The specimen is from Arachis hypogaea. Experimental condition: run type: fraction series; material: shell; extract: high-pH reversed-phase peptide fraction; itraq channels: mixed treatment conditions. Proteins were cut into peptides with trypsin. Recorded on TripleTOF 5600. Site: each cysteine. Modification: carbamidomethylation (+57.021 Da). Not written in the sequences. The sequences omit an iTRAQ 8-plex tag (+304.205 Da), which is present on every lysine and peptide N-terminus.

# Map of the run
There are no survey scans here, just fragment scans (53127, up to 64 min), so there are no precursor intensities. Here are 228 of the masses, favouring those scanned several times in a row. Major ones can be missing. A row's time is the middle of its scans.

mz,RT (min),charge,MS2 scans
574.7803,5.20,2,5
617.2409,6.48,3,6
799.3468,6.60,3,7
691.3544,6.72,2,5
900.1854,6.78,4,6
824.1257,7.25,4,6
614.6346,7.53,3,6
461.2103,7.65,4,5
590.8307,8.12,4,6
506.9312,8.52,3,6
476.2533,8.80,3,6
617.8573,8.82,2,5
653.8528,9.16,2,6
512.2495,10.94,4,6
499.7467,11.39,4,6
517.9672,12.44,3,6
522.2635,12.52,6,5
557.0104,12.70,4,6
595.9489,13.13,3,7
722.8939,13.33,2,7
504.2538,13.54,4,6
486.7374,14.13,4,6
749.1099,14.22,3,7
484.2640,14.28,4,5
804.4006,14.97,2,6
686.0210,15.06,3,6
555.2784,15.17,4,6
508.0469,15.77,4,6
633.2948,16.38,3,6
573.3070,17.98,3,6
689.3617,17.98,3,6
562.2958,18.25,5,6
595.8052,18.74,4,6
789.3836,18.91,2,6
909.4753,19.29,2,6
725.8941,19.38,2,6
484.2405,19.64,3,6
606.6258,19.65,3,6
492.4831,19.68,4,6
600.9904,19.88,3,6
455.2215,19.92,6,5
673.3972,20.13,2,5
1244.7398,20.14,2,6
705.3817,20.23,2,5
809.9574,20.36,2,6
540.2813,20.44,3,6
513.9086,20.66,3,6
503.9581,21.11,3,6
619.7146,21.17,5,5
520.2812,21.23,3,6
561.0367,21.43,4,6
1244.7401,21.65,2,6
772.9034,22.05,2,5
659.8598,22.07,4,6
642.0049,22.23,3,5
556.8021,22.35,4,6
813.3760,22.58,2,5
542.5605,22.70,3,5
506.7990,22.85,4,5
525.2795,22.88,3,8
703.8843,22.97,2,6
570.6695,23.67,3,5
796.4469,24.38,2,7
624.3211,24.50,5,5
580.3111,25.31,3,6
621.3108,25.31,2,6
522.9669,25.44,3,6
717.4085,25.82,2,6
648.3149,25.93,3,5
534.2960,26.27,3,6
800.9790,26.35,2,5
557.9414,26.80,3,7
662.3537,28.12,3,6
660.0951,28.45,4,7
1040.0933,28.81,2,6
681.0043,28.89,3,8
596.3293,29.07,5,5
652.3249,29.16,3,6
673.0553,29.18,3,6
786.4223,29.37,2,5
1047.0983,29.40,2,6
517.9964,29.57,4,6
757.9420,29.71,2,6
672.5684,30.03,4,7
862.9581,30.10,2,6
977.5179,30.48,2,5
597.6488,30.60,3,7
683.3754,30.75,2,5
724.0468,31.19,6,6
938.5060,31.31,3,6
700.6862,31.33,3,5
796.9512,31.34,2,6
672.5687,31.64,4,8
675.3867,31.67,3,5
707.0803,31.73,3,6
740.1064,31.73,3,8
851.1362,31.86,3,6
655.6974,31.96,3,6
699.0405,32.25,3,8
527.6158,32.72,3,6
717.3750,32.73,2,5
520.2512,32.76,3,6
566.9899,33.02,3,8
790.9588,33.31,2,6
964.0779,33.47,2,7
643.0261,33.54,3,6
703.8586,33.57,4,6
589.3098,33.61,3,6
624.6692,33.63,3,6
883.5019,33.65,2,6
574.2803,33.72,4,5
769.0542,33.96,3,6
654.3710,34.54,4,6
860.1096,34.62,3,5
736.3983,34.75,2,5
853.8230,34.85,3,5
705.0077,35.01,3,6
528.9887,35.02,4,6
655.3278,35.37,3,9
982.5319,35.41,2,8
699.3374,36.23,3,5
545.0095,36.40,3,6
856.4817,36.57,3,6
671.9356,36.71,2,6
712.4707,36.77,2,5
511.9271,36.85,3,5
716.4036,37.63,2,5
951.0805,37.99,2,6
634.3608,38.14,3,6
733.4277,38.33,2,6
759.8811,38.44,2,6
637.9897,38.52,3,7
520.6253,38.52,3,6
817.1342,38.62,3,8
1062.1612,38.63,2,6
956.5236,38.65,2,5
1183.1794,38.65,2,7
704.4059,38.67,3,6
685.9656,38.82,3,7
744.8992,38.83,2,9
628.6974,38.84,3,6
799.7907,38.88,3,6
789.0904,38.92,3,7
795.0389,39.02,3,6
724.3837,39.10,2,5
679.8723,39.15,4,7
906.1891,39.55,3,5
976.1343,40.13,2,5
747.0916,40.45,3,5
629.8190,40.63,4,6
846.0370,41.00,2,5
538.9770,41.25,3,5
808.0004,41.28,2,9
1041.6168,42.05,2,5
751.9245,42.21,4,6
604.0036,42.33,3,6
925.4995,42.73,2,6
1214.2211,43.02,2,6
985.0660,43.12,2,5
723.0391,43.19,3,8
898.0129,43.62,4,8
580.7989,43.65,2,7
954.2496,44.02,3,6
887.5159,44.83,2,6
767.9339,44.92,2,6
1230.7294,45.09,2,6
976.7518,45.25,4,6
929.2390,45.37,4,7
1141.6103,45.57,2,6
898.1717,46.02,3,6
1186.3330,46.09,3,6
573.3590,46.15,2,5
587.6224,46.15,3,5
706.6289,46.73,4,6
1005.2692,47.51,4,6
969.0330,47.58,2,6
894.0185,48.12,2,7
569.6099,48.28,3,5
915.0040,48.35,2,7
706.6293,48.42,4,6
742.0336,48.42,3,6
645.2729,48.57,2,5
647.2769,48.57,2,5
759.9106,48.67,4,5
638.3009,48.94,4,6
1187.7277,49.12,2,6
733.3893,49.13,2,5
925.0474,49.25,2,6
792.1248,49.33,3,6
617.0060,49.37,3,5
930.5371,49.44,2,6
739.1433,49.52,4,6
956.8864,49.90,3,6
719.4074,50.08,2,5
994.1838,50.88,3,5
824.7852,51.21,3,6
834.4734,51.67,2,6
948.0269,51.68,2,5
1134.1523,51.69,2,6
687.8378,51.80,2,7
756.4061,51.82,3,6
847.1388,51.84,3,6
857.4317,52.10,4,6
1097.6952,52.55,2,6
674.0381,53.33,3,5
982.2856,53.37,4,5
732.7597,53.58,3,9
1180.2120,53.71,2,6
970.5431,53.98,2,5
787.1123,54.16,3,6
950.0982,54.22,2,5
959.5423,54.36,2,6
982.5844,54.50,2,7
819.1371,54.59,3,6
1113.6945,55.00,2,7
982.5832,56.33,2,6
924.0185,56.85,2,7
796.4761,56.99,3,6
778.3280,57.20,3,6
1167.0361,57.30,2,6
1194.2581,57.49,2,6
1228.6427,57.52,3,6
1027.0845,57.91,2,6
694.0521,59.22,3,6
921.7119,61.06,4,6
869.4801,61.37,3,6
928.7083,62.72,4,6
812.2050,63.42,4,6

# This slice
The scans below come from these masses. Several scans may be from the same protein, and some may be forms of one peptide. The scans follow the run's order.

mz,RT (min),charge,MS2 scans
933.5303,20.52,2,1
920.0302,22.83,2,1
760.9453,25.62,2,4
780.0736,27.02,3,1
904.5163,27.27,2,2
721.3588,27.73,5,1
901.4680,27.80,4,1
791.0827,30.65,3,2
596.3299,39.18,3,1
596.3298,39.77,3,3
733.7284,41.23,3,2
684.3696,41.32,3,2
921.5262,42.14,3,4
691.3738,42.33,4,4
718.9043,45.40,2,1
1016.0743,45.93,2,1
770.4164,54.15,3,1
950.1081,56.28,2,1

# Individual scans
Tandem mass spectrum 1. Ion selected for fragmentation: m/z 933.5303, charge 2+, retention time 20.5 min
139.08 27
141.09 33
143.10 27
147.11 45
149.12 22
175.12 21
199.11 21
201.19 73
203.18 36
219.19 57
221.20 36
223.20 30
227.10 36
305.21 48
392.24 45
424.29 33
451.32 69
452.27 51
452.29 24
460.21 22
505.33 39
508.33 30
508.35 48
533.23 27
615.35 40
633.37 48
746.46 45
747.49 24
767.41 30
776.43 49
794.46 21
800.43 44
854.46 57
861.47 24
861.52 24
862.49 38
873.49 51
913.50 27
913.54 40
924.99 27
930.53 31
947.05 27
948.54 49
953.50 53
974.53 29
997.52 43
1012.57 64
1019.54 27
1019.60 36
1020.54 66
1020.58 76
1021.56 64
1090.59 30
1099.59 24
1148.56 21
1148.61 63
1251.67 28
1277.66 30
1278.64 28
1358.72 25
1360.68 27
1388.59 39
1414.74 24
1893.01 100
Suggested sequence: FYGQIVSGSDGK
Match probability: 0.99
Protein: a variant or close relative of Alpha-1,4 glucan phosphorylase (Ahy_A10g047551, A0A445B2U3)
Peaks accounted for:
* 451.32 = y1+
* 1012.57 = b6+
* 854.46 = y6+
* 953.50 = y7+
* 452.27 = b1+
* 305.21 = cleaved tag
* 800.43 = b4+
* 615.35 = b2+
* 424.29 = a1+
* 508.33 = y2+
* 767.41 = y5+
* 1251.67 = y10+
* 913.50 = b5+
* 924.99 = parent-NH3++
* 1358.72 = b10+
* 1099.59 = b7+
* 1414.74 = y11+

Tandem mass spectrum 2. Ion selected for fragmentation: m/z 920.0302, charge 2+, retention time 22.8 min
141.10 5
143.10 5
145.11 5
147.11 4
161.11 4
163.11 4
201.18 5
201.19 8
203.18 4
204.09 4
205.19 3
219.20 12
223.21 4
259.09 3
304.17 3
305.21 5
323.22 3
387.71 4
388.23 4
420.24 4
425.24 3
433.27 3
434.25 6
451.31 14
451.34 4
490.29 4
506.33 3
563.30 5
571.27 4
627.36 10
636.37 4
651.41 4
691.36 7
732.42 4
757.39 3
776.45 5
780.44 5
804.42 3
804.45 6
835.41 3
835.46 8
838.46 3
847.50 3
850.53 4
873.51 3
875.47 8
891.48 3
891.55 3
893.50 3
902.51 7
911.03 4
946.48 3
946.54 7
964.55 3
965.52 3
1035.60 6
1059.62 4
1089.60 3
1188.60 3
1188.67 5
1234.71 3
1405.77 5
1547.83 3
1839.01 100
Suggested sequence: EEQLAALEAEK
Match probability: 0.99
Protein: Synaptotagmin (Ahy_A02g005277, A0A445E687)
Peaks accounted for:
* 451.31 = y1+
* 875.47 = b5+
* 691.36 = b3+
* 946.54 = y6-H2O+
* 804.45 = b4+
* 434.25 = b1+
* 1035.60 = y7+
* 780.44 = y4+
* 1405.77 = y10+
* 305.21 = cleaved tag
* 563.30 = b2+
* 776.45 = a4+
* 1059.62 = b7+
* 911.03 = parent-H2O++
* 964.55 = y6+

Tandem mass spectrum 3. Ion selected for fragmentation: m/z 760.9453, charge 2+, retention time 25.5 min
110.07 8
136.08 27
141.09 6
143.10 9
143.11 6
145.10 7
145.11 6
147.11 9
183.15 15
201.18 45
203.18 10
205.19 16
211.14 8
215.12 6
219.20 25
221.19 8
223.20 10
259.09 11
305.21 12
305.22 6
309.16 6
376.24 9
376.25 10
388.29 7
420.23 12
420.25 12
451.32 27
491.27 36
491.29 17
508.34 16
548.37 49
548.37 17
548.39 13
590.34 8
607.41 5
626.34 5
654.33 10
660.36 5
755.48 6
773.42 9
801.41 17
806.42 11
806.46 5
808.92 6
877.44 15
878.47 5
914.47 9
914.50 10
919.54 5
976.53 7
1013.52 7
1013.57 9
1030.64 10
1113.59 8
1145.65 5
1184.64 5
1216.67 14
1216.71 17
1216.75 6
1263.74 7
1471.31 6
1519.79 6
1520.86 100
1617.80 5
Suggested sequence: ADYFLVGK
Match probability: 0.99
Protein: Alpha-1,4 glucan phosphorylase (Ahy_A10g047551, A0A445B2U3)
Peaks accounted for:
* 491.27 = b2+
* 136.08 = immonium Y
* 451.32 = y1+
* 801.41 = b4+
* 508.34 = y2+
* 305.21 = cleaved tag
* 914.50 = b5+
* 654.33 = b3+
* 376.25 = b1+
* 1030.64 = y6+
* 1013.57 = b6+
* 1145.65 = y7+
* 607.41 = y3+
* 626.34 = a3+

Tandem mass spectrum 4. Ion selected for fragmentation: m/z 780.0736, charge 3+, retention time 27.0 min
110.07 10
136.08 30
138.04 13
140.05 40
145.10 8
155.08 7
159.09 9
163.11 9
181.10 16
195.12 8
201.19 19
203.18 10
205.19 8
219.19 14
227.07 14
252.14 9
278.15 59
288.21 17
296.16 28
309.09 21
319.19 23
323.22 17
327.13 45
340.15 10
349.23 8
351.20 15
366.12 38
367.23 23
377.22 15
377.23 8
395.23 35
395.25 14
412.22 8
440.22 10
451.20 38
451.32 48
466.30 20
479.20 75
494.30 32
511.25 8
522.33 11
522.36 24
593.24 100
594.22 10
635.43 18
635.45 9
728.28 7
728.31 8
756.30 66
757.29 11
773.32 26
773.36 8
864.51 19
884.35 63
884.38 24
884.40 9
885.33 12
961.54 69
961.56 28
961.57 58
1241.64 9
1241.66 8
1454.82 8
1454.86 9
Suggested sequence: no reliable match

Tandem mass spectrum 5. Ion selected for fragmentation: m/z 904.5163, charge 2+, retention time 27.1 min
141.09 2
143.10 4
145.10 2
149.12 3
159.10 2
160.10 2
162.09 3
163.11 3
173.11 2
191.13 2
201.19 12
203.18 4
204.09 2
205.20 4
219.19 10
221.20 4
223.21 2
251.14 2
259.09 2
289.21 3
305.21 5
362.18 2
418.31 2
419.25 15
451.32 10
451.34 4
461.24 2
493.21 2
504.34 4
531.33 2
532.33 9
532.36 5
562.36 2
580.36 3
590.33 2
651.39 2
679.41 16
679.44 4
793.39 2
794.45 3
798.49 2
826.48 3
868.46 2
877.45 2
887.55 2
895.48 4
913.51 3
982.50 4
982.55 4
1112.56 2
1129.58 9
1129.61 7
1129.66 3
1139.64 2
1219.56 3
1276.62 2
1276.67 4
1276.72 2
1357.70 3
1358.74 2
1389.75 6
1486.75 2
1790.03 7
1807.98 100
Suggested sequence: NLFFSTDVEK
Match probability: 0.99
Protein: UDP-glucose 6-dehydrogenase (Ahy_A04g017558, A0A445DBF2)
Peaks accounted for:
* 679.41 = b3+
* 419.25 = b1+
* 451.32 = y1+
* 532.33 = b2+
* 1129.58 = b7+
* 1129.61 = y7+
* 1389.75 = y9+
* 1276.67 = y8+
* 895.48 = b5-H2O+
* 504.34 = a2+
* 982.55 = y6+
* 679.44 = y3+
* 580.36 = y2+
* 794.45 = y4+
* 913.51 = b5+
* 826.48 = b4+
* 1357.70 = b9+
* 562.36 = y2-H2O+
* 1112.56 = b7-NH3+

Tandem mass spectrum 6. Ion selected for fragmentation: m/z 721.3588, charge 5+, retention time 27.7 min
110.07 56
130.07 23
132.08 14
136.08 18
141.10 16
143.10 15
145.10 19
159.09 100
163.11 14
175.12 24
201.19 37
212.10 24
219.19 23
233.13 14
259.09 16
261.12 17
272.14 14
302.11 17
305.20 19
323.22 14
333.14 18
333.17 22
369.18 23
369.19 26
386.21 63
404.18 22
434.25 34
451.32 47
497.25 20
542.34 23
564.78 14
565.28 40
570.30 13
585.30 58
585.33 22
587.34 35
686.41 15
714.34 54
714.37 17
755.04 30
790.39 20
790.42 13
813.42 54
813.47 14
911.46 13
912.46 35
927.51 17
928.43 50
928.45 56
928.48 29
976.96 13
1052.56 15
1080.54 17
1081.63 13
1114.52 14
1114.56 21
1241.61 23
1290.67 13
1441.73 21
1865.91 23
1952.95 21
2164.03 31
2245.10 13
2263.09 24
Suggested sequence: EMPQHSNIVATHTDSPNVLIWDVEAQPNR
Match probability: 0.99
Protein: Histone-binding protein RBBP4-like N-terminal domain-containing protein (Ahy_A01g001610, A0A445EPA4)
Peaks accounted for:
* 159.09 = immonium W
* 386.21 = y3+
* 585.30 = y5+
* 110.07 = immonium H
* 928.45 = y8+
* 813.42 = y7+
* 714.34 = y6+
* 434.25 = b1+
* 2164.03 = b17+
* 755.04 = b18+++
* 369.19 = y3-NH3+
* 175.12 = y1+
* 2263.09 = b18+
* 1241.61 = b8+
* 1865.91 = b14+
* 1952.95 = b15+
* 497.25 = y4-NH3+
* 790.39 = b4+
* 302.11 = int(WD)
* 272.14 = y2-NH3+
* 564.78 = b7++
* 1114.52 = y9+
* 976.96 = b15++
* 2245.10 = b18-H2O+

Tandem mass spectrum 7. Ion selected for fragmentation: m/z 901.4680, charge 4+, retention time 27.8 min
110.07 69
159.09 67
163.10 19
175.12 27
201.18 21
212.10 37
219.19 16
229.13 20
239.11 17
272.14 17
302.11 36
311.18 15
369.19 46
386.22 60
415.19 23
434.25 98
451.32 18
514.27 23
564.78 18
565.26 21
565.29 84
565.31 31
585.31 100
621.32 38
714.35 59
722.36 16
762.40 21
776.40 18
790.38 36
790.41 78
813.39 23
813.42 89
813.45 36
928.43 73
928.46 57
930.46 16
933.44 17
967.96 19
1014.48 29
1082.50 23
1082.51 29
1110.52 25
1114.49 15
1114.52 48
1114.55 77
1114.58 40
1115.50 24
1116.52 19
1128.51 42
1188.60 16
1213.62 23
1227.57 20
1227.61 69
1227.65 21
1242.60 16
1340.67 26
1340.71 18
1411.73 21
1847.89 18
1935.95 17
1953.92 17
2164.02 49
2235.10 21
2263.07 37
Same neutral mass as scan 6, at another charge and at about the same time. Shared peaks include scan 6's b18+, y1+, y3+, y5+, y6+, y7+, y8+ and y9+.
Suggested sequence: EMPQHSNIVATHTDSPNVLIWDVEAQPNR
Match probability: 0.99
Protein: Histone-binding protein RBBP4-like N-terminal domain-containing protein (Ahy_A01g001610, A0A445EPA4)
Peaks accounted for:
* 585.31 = y5+
* 434.25 = b1+
* 813.42 = y7+
* 565.29 = b2+
* 790.41 = b4+
* 110.07 = immonium H
* 1227.61 = y10+
* 159.09 = immonium W
* 386.22 = y3+
* 714.35 = y6+
* 928.46 = y8+
* 2164.02 = b17+
* 1114.52 = y9+
* 369.19 = y3-NH3+
* 621.32 = b8++
* 2263.07 = b18+
* 212.10 = int(PN)
* 302.11 = int(WD)
* 1082.51 = b17++
* 175.12 = y1+
* 1110.52 = b7-H2O+
* 514.27 = y4+
* 1411.73 = b10+
* 2235.10 = a18+
* 967.96 = b15-H2O++
* 1847.89 = b14-H2O+
* 1340.71 = b9+
* 564.78 = b7++
* 1935.95 = b15-NH3+
* 239.11 = int(TH)
* 272.14 = y2-NH3+
* 1188.60 = b19++

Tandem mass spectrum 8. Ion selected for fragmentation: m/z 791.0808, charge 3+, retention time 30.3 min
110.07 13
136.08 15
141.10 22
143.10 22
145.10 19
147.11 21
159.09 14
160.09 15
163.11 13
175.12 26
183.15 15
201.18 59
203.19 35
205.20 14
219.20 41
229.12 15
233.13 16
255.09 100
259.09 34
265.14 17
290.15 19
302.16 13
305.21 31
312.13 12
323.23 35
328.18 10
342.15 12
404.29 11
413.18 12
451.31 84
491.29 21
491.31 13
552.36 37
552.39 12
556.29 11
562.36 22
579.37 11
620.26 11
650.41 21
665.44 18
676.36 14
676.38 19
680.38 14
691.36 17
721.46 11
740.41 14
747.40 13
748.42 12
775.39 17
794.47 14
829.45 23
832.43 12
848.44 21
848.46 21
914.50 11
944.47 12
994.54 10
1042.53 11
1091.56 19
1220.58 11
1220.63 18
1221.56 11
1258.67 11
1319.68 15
Suggested sequence: WANATNEEVEEELTK
Match probability: 0.99
Protein: Glutamate--tRNA ligase, chloroplastic/mitochondrial (Ahy_B09g095484, A0A444XEB9)
Peaks accounted for:
* 451.31 = y1+
* 552.36 = y2+
* 305.21 = cleaved tag
* 848.44 = y12++
* 848.46 = b5+
* 491.29 = b1+
* 1091.56 = b7+
* 676.38 = b3+
* 665.44 = y3+
* 794.47 = y4+
* 159.09 = immonium W
* 747.40 = b4+
* 944.47 = b6-H2O+
* 1220.58 = b8+

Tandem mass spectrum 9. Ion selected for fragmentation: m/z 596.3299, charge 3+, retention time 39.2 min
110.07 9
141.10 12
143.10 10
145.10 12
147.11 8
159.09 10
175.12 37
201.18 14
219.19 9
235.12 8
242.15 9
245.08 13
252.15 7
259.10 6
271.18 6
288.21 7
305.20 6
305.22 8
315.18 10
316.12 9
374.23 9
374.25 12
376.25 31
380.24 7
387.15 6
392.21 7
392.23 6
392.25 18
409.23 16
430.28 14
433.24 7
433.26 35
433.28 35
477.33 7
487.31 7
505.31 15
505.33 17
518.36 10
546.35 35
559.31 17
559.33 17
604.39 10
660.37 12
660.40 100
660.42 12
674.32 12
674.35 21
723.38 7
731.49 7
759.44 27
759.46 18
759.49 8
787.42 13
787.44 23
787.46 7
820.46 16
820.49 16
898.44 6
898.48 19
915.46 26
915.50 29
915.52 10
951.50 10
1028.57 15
Suggested sequence: SIVTDMLQWPHR
Match probability: 0.99
Protein: Synaptotagmin (Ahy_A02g005277, A0A445E687)
Peaks accounted for:
* 175.12 = y1+
* 392.25 = b1+
* 505.33 = b2+
* 409.23 = y3+
* 820.46 = b5+
* 159.09 = immonium W
* 951.50 = b6+
* 604.39 = b3+
* 110.07 = immonium H
* 305.22 = cleaved tag
* 477.33 = a2+
* 392.21 = y3-NH3+
* 723.38 = y5+
* 487.31 = b2-H2O+

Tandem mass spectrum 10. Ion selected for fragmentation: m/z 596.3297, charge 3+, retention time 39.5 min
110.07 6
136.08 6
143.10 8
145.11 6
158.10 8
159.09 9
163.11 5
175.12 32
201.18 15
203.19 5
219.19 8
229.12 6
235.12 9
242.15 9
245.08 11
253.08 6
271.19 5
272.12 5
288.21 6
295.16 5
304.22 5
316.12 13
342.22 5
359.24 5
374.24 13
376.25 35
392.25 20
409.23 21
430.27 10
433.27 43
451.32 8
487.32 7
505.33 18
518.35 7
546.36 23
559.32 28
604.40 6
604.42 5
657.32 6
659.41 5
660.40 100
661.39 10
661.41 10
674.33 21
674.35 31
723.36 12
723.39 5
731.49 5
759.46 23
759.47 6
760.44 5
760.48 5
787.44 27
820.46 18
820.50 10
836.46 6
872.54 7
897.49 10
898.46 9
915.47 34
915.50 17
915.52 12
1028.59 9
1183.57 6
The same precursor as scan 9 and at about the same time. The peaks in common include scan 9's b1+, b2+, b3+, b5+, y1+ and y3+.
Suggested sequence: SIVTDMLQWPHR
Match probability: 0.99
Protein: Synaptotagmin (Ahy_A02g005277, A0A445E687)
Peaks accounted for:
* 175.12 = y1+
* 409.23 = y3+
* 392.25 = b1+
* 820.46 = b5+
* 505.33 = b2+
* 723.36 = y5+
* 159.09 = immonium W
* 487.32 = b2-H2O+
* 110.07 = immonium H
* 836.46 = y6+
* 1183.57 = y9+
* 604.40 = b3+

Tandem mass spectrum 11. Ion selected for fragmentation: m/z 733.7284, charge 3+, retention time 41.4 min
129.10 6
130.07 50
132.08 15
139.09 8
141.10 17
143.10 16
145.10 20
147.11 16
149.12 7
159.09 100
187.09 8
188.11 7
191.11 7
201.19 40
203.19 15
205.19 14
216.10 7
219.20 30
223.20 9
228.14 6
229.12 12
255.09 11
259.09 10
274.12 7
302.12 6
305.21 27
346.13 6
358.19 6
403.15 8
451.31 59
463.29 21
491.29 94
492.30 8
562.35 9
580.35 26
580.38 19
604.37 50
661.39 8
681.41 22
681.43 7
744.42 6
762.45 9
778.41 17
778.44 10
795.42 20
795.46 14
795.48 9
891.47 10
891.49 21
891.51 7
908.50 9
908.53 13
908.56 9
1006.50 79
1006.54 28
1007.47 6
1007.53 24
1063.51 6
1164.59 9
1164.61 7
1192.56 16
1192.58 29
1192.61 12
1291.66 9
Suggested sequence: WIGTEDWVLNTEK
Match probability: 0.99
Protein: Alpha-1,4 glucan phosphorylase (Ahy_A10g047551, A0A445B2U3)
Peaks accounted for:
* 159.09 = immonium W
* 491.29 = b1+
* 1006.50 = b6+
* 451.31 = y1+
* 604.37 = b2+
* 1192.58 = b7+
* 305.21 = cleaved tag
* 681.41 = y3+
* 463.29 = a1+
* 891.49 = b5+
* 795.46 = y4+
* 908.53 = y5+
* 778.44 = y4-NH3+
* 1291.66 = b8+
* 562.35 = y2-H2O+
* 762.45 = b4+
* 661.39 = b3+
* 891.51 = y5-NH3+
* 744.42 = b4-H2O+

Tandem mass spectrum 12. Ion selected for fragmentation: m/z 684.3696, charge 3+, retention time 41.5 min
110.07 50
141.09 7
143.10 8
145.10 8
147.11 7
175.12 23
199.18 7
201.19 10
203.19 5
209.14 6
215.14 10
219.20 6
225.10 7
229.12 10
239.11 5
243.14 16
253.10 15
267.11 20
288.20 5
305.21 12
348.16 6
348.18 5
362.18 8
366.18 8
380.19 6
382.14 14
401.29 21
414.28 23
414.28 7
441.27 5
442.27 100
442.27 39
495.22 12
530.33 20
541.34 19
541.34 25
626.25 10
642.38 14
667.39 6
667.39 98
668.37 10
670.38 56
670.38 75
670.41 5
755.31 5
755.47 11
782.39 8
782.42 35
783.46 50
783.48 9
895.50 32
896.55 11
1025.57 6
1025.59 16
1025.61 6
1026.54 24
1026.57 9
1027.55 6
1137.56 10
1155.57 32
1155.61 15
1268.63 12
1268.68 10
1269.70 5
Suggested sequence: HVEIIEMIDHELIR
Match probability: 0.99
Protein: Alpha-1,4 glucan phosphorylase (Ahy_A10g047551, A0A445B2U3)
Peaks accounted for:
* 667.39 = y5+
* 670.38 = b3+
* 783.46 = b4+
* 110.07 = immonium H
* 442.27 = b1+
* 782.42 = y6+
* 895.50 = y7+
* 1155.57 = y9+
* 541.34 = b2+
* 1026.54 = y8+
* 175.12 = y1+
* 401.29 = y3+
* 530.33 = y4+
* 1025.59 = b6+
* 382.14 = int(DHE)
* 642.38 = a3+
* 305.21 = cleaved tag
* 755.47 = a4+
* 896.55 = b5+
* 1268.68 = y10+
* 229.12 = int(VE)
* 1137.56 = y9-H2O+
* 366.18 = int(IDH)
* 414.28 = a1+
* 380.19 = int(HEL)
* 288.20 = y2+
* 1269.70 = b8+

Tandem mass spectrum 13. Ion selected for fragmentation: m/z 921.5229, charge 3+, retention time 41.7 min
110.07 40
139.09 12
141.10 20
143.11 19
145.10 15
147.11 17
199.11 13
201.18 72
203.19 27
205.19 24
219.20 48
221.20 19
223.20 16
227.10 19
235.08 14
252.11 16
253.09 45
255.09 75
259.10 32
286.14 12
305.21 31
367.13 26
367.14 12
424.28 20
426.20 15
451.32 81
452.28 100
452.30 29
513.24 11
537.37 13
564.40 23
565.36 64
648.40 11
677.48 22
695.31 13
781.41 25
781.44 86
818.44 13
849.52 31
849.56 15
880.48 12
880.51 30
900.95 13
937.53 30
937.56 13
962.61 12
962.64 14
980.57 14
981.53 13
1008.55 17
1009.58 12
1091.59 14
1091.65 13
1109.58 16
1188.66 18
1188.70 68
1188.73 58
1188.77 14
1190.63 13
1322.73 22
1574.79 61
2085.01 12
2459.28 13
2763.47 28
Suggested sequence: FITDVGATVNHDPEIGDLLK
Match probability: 0.99
Protein: Alpha-1,4 glucan phosphorylase (Ahy_A10g047551, A0A445B2U3)
Peaks accounted for:
* 452.28 = b1+
* 781.44 = b4+
* 451.32 = y1+
* 565.36 = b2+
* 1574.79 = b12+
* 1188.73 = y8+
* 110.07 = immonium H
* 305.21 = cleaved tag
* 849.52 = y5+
* 937.53 = b6+
* 880.51 = b5+
* 564.40 = y2+
* 1322.73 = b10+
* 677.48 = y3+
* 424.28 = a1+
* 1008.55 = b7+
* 980.57 = a7+
* 1091.59 = b8-H2O+
* 537.37 = a2+
* 818.44 = y12-H2O++
* 1091.65 = y7+
* 900.95 = b14++
* 286.14 = int(IGD)
* 962.61 = y6+
* 648.40 = b3-H2O+

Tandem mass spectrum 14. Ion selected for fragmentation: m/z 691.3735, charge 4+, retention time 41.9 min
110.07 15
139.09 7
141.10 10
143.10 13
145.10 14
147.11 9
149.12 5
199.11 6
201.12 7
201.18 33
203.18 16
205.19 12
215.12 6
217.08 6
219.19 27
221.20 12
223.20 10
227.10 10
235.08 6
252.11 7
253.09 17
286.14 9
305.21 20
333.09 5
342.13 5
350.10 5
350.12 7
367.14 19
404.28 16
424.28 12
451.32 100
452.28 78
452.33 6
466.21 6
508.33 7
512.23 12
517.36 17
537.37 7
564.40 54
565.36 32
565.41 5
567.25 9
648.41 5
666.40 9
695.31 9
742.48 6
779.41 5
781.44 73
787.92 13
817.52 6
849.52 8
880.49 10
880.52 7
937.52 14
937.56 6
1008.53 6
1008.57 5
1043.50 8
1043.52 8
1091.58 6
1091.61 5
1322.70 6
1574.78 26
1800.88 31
The same neutral mass as scan 13, in a different charge state and at about the same time. Recurring here: scan 13's b4+, b5+, b6+, b7+, b10+, y1+, y2+ and y5+.
Suggested sequence: FITDVGATVNHDPEIGDLLK
Match probability: 0.99
Protein: Alpha-1,4 glucan phosphorylase (Ahy_A10g047551, A0A445B2U3)
Peaks accounted for:
* 451.32 = y1+
* 452.28 = b1+
* 781.44 = b4+
* 564.40 = y2+
* 565.36 = b2+
* 1800.88 = b14+
* 305.21 = cleaved tag
* 253.09 = int(HD)
* 110.07 = immonium H
* 937.52 = b6+
* 787.92 = b12++
* 424.28 = a1+
* 512.23 = int(PEIGD)
* 227.10 = int(PE)
* 666.40 = b3+
* 286.14 = int(IGD)
* 1043.52 = b17++
* 849.52 = y5+
* 537.37 = a2+
* 880.52 = b5+
* 252.11 = int(NH)
* 201.12 = int(TV)
* 217.08 = int(TD)
* 466.21 = int(VNHD)
* 1322.70 = b10+
* 1008.57 = b7+
* 648.41 = b3-H2O+
* 1091.61 = b8-H2O+

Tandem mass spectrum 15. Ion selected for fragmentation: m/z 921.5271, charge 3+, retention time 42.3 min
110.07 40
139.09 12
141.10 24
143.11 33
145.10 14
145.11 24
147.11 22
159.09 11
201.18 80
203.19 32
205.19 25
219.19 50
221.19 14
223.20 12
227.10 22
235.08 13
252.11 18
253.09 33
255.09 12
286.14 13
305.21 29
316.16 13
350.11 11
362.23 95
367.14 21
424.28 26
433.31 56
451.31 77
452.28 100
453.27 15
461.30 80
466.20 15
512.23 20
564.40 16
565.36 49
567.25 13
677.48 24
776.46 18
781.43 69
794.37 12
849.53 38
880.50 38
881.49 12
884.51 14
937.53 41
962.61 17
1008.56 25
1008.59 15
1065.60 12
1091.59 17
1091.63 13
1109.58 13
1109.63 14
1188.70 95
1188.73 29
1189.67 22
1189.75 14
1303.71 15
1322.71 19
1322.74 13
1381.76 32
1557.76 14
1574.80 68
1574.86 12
Same precursor as scan 13. The peaks in common include scan 13's b10+, b12+, y1+, y2+, y3+, y5+, y6+ and y8+.
Suggested sequence: FITDVGATVNHDPEIGDLLK
Match probability: 0.99
Protein: Alpha-1,4 glucan phosphorylase (Ahy_A10g047551, A0A445B2U3)
Peaks accounted for:
* 452.28 = b1+
* 451.31 = y1+
* 781.43 = b4+
* 1574.80 = b12+
* 433.31 = y1-H2O+
* 565.36 = b2+
* 937.53 = b6+
* 110.07 = immonium H
* 849.53 = y5+
* 880.50 = b5+
* 1381.76 = parent++
* 1188.73 = y8+
* 305.21 = cleaved tag
* 424.28 = a1+
* 1008.56 = b7+
* 677.48 = y3+
* 367.14 = int(NHD)
* 512.23 = int(PEIGD)
* 962.61 = y6+
* 1091.59 = b8-H2O+
* 564.40 = y2+
* 466.20 = int(VNHD)
* 1303.71 = y9+
* 1557.76 = b12-NH3+
* 1109.63 = b8+
* 1322.74 = b10+

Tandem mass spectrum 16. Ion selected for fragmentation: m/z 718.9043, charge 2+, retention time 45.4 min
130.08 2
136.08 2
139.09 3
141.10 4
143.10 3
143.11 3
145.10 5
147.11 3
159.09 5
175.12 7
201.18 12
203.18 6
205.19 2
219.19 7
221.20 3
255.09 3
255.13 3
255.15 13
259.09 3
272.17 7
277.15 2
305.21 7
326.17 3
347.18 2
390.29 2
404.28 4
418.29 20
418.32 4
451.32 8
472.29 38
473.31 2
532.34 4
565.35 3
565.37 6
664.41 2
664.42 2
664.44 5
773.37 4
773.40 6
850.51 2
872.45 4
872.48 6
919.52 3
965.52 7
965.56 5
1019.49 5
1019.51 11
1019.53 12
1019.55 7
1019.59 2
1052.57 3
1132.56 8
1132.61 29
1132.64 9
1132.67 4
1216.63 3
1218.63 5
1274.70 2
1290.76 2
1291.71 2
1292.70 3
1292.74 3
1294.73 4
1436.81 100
Suggested sequence: LFVWDSLPR
Match probability: 0.99
Protein: Protein PHOTOPERIOD-INDEPENDENT EARLY FLOWERING (Ahy_A09g046481, A0A445BQ23)
Peaks accounted for:
* 1436.81 = parent+
* 472.29 = y4+
* 418.29 = b1+
* 255.15 = y2-NH3+
* 1019.53 = y8+
* 965.52 = b5+
* 272.17 = y2+
* 175.12 = y1+
* 565.37 = b2+
* 773.40 = y6+
* 159.09 = immonium W
* 872.45 = y7+
* 1052.57 = b6+
* 664.42 = b3+
* 850.51 = b4+

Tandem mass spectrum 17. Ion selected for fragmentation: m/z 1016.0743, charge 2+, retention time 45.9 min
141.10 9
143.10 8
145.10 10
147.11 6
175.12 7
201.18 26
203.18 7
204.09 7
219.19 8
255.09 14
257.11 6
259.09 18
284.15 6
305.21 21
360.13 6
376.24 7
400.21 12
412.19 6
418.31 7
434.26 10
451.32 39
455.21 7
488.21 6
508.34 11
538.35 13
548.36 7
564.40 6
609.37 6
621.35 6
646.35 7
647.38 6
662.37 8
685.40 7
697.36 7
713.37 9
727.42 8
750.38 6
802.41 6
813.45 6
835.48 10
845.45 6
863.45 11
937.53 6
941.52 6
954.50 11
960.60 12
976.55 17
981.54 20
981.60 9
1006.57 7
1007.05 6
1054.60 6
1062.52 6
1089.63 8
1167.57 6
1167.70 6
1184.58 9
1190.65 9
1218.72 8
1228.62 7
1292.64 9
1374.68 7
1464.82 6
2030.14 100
Suggested sequence: ETQSLILEVFDK isolated at M+1
Match probability: 0.99
Protein: Synaptotagmin (Ahy_A02g005277, A0A445E687)
Peaks accounted for:
* 2030.14 = parent+
* 451.32 = y1+
* 976.55 = b6+
* 434.26 = b1+
* 1089.63 = b7+
* 1006.57 = parent-H2O++
* 1054.60 = y6+
* 941.52 = y5+
* 1007.05 = parent-NH3++
* 750.38 = b4+
* 1167.70 = y7+
* 845.45 = b5-H2O+
* 1464.82 = b10+

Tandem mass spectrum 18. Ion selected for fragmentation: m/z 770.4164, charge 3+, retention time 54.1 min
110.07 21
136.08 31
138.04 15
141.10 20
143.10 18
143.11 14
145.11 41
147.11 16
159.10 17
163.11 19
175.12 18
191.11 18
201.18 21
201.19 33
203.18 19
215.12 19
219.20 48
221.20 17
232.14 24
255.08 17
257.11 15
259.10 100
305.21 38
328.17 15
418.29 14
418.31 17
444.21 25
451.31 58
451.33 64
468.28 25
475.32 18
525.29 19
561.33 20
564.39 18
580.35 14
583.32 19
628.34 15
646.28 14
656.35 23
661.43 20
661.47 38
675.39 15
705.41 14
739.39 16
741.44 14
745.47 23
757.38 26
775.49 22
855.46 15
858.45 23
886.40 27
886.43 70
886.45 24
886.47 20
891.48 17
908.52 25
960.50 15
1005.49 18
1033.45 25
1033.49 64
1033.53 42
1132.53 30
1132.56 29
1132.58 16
Suggested sequence: YGMTEFVMALSNPLK
Match probability: 0.99
Protein: Protein PHOTOPERIOD-INDEPENDENT EARLY FLOWERING (Ahy_A09g046481, A0A445BQ23)
Peaks accounted for:
* 886.43 = b5+
* 1033.49 = b6+
* 451.31 = y1+
* 305.21 = cleaved tag
* 136.08 = immonium Y
* 1132.56 = b7+
* 757.38 = b4+
* 468.28 = b1+
* 775.49 = y4+
* 525.29 = b2+
* 564.39 = y2+
* 739.39 = b4-H2O+
* 628.34 = a3+
* 580.35 = y8-H2O++

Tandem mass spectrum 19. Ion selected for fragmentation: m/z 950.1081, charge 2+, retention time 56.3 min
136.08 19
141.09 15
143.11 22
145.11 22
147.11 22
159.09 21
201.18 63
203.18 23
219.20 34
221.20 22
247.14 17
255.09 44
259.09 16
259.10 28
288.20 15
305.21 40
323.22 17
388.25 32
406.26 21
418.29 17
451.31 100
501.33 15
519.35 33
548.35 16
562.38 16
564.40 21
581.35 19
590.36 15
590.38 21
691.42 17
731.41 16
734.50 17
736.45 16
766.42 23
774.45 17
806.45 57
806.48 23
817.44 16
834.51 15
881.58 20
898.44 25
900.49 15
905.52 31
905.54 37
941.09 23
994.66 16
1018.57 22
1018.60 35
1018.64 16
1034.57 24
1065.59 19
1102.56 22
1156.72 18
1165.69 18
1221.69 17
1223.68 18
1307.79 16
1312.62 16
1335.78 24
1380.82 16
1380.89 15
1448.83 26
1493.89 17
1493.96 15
Suggested sequence: TLATDVLFGLLK
Match probability: 0.90
Other possibilities: TLATDVLFGLIK (prob. 0.10)
Mass alone cannot separate the I and L versions.
Protein: RNA helicase (Ahy_B07g086463, A0A444YA51)
Peaks accounted for under the best match:
* 451.31 = y1+
* 806.45 = b5+
* 305.21 = cleaved tag
* 1018.60 = b7+
* 519.35 = b2+
* 905.52 = b6+
* 1335.78 = b10+
* 941.09 = parent-H2O++
* 590.38 = b3+
* 564.40 = y2+
* 406.26 = b1+
* 881.58 = y5+
* 1165.69 = b8+
* 691.42 = b4+
* 734.50 = y4+
* 1307.79 = a10+
* 562.38 = a3+
* 994.66 = y6+
* 1380.82 = y10+
* 501.33 = b2-H2O+

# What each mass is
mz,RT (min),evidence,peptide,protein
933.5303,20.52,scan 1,FYGQIVSGSDGK,"a variant or close relative of Alpha-1,4 glucan phosphorylase (A0A445B2U3)"
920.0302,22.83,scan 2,EEQLAALEAEK,Synaptotagmin (A0A445E687)
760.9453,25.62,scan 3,ADYFLVGK,"Alpha-1,4 glucan phosphorylase (A0A445B2U3)"
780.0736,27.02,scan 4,unlabelled,-
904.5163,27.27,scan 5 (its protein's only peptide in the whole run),NLFFSTDVEK,UDP-glucose 6-dehydrogenase (A0A445DBF2) (rests on one peptide)
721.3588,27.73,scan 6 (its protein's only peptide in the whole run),EMPQHSNIVATHTDSPNVLIWDVEAQPNR,Histone-binding protein RBBP4-like N-terminal domain-containing protein (A0A445EPA4) (rests on one peptide)
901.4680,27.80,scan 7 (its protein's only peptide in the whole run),EMPQHSNIVATHTDSPNVLIWDVEAQPNR,Histone-binding protein RBBP4-like N-terminal domain-containing protein (A0A445EPA4) (rests on one peptide)
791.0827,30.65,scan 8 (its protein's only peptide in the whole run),WANATNEEVEEELTK,"Glutamate--tRNA ligase, chloroplastic/mitochondrial (A0A444XEB9) (rests on one peptide)"
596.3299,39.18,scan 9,SIVTDMLQWPHR,Synaptotagmin (A0A445E687)
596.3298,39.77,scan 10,SIVTDMLQWPHR,Synaptotagmin (A0A445E687)
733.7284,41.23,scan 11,WIGTEDWVLNTEK,"Alpha-1,4 glucan phosphorylase (A0A445B2U3)"
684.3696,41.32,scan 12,HVEIIEMIDHELIR,"Alpha-1,4 glucan phosphorylase (A0A445B2U3)"
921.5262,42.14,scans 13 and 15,FITDVGATVNHDPEIGDLLK,"Alpha-1,4 glucan phosphorylase (A0A445B2U3)"
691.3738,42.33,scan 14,FITDVGATVNHDPEIGDLLK,"Alpha-1,4 glucan phosphorylase (A0A445B2U3)"
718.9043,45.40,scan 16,LFVWDSLPR,Protein PHOTOPERIOD-INDEPENDENT EARLY FLOWERING (A0A445BQ23)
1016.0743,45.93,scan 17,ETQSLILEVFDK isolated at M+1,Synaptotagmin (A0A445E687)
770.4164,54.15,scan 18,YGMTEFVMALSNPLK,Protein PHOTOPERIOD-INDEPENDENT EARLY FLOWERING (A0A445BQ23)
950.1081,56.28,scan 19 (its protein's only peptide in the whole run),TLATDVLFGLLK,RNA helicase (A0A444YA51) (rests on one peptide)

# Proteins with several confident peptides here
- Scans 1, 3, 11, 12, 13, 14 and 15: 5 peptides of Alpha-1,4 glucan phosphorylase (Ahy_A10g047551, A0A445B2U3) or of its close relatives.
- Scans 2, 9, 10 and 17: 3 peptides of Synaptotagmin (Ahy_A02g005277, A0A445E687). These scans cover residues 232-243, 324-335 and 395-405 of its 525 residues.
- Scans 16 and 18: 2 peptides of Protein PHOTOPERIOD-INDEPENDENT EARLY FLOWERING (Ahy_A09g046481, A0A445BQ23). These scans cover residues 346-360 and 527-535 of its 2611 residues.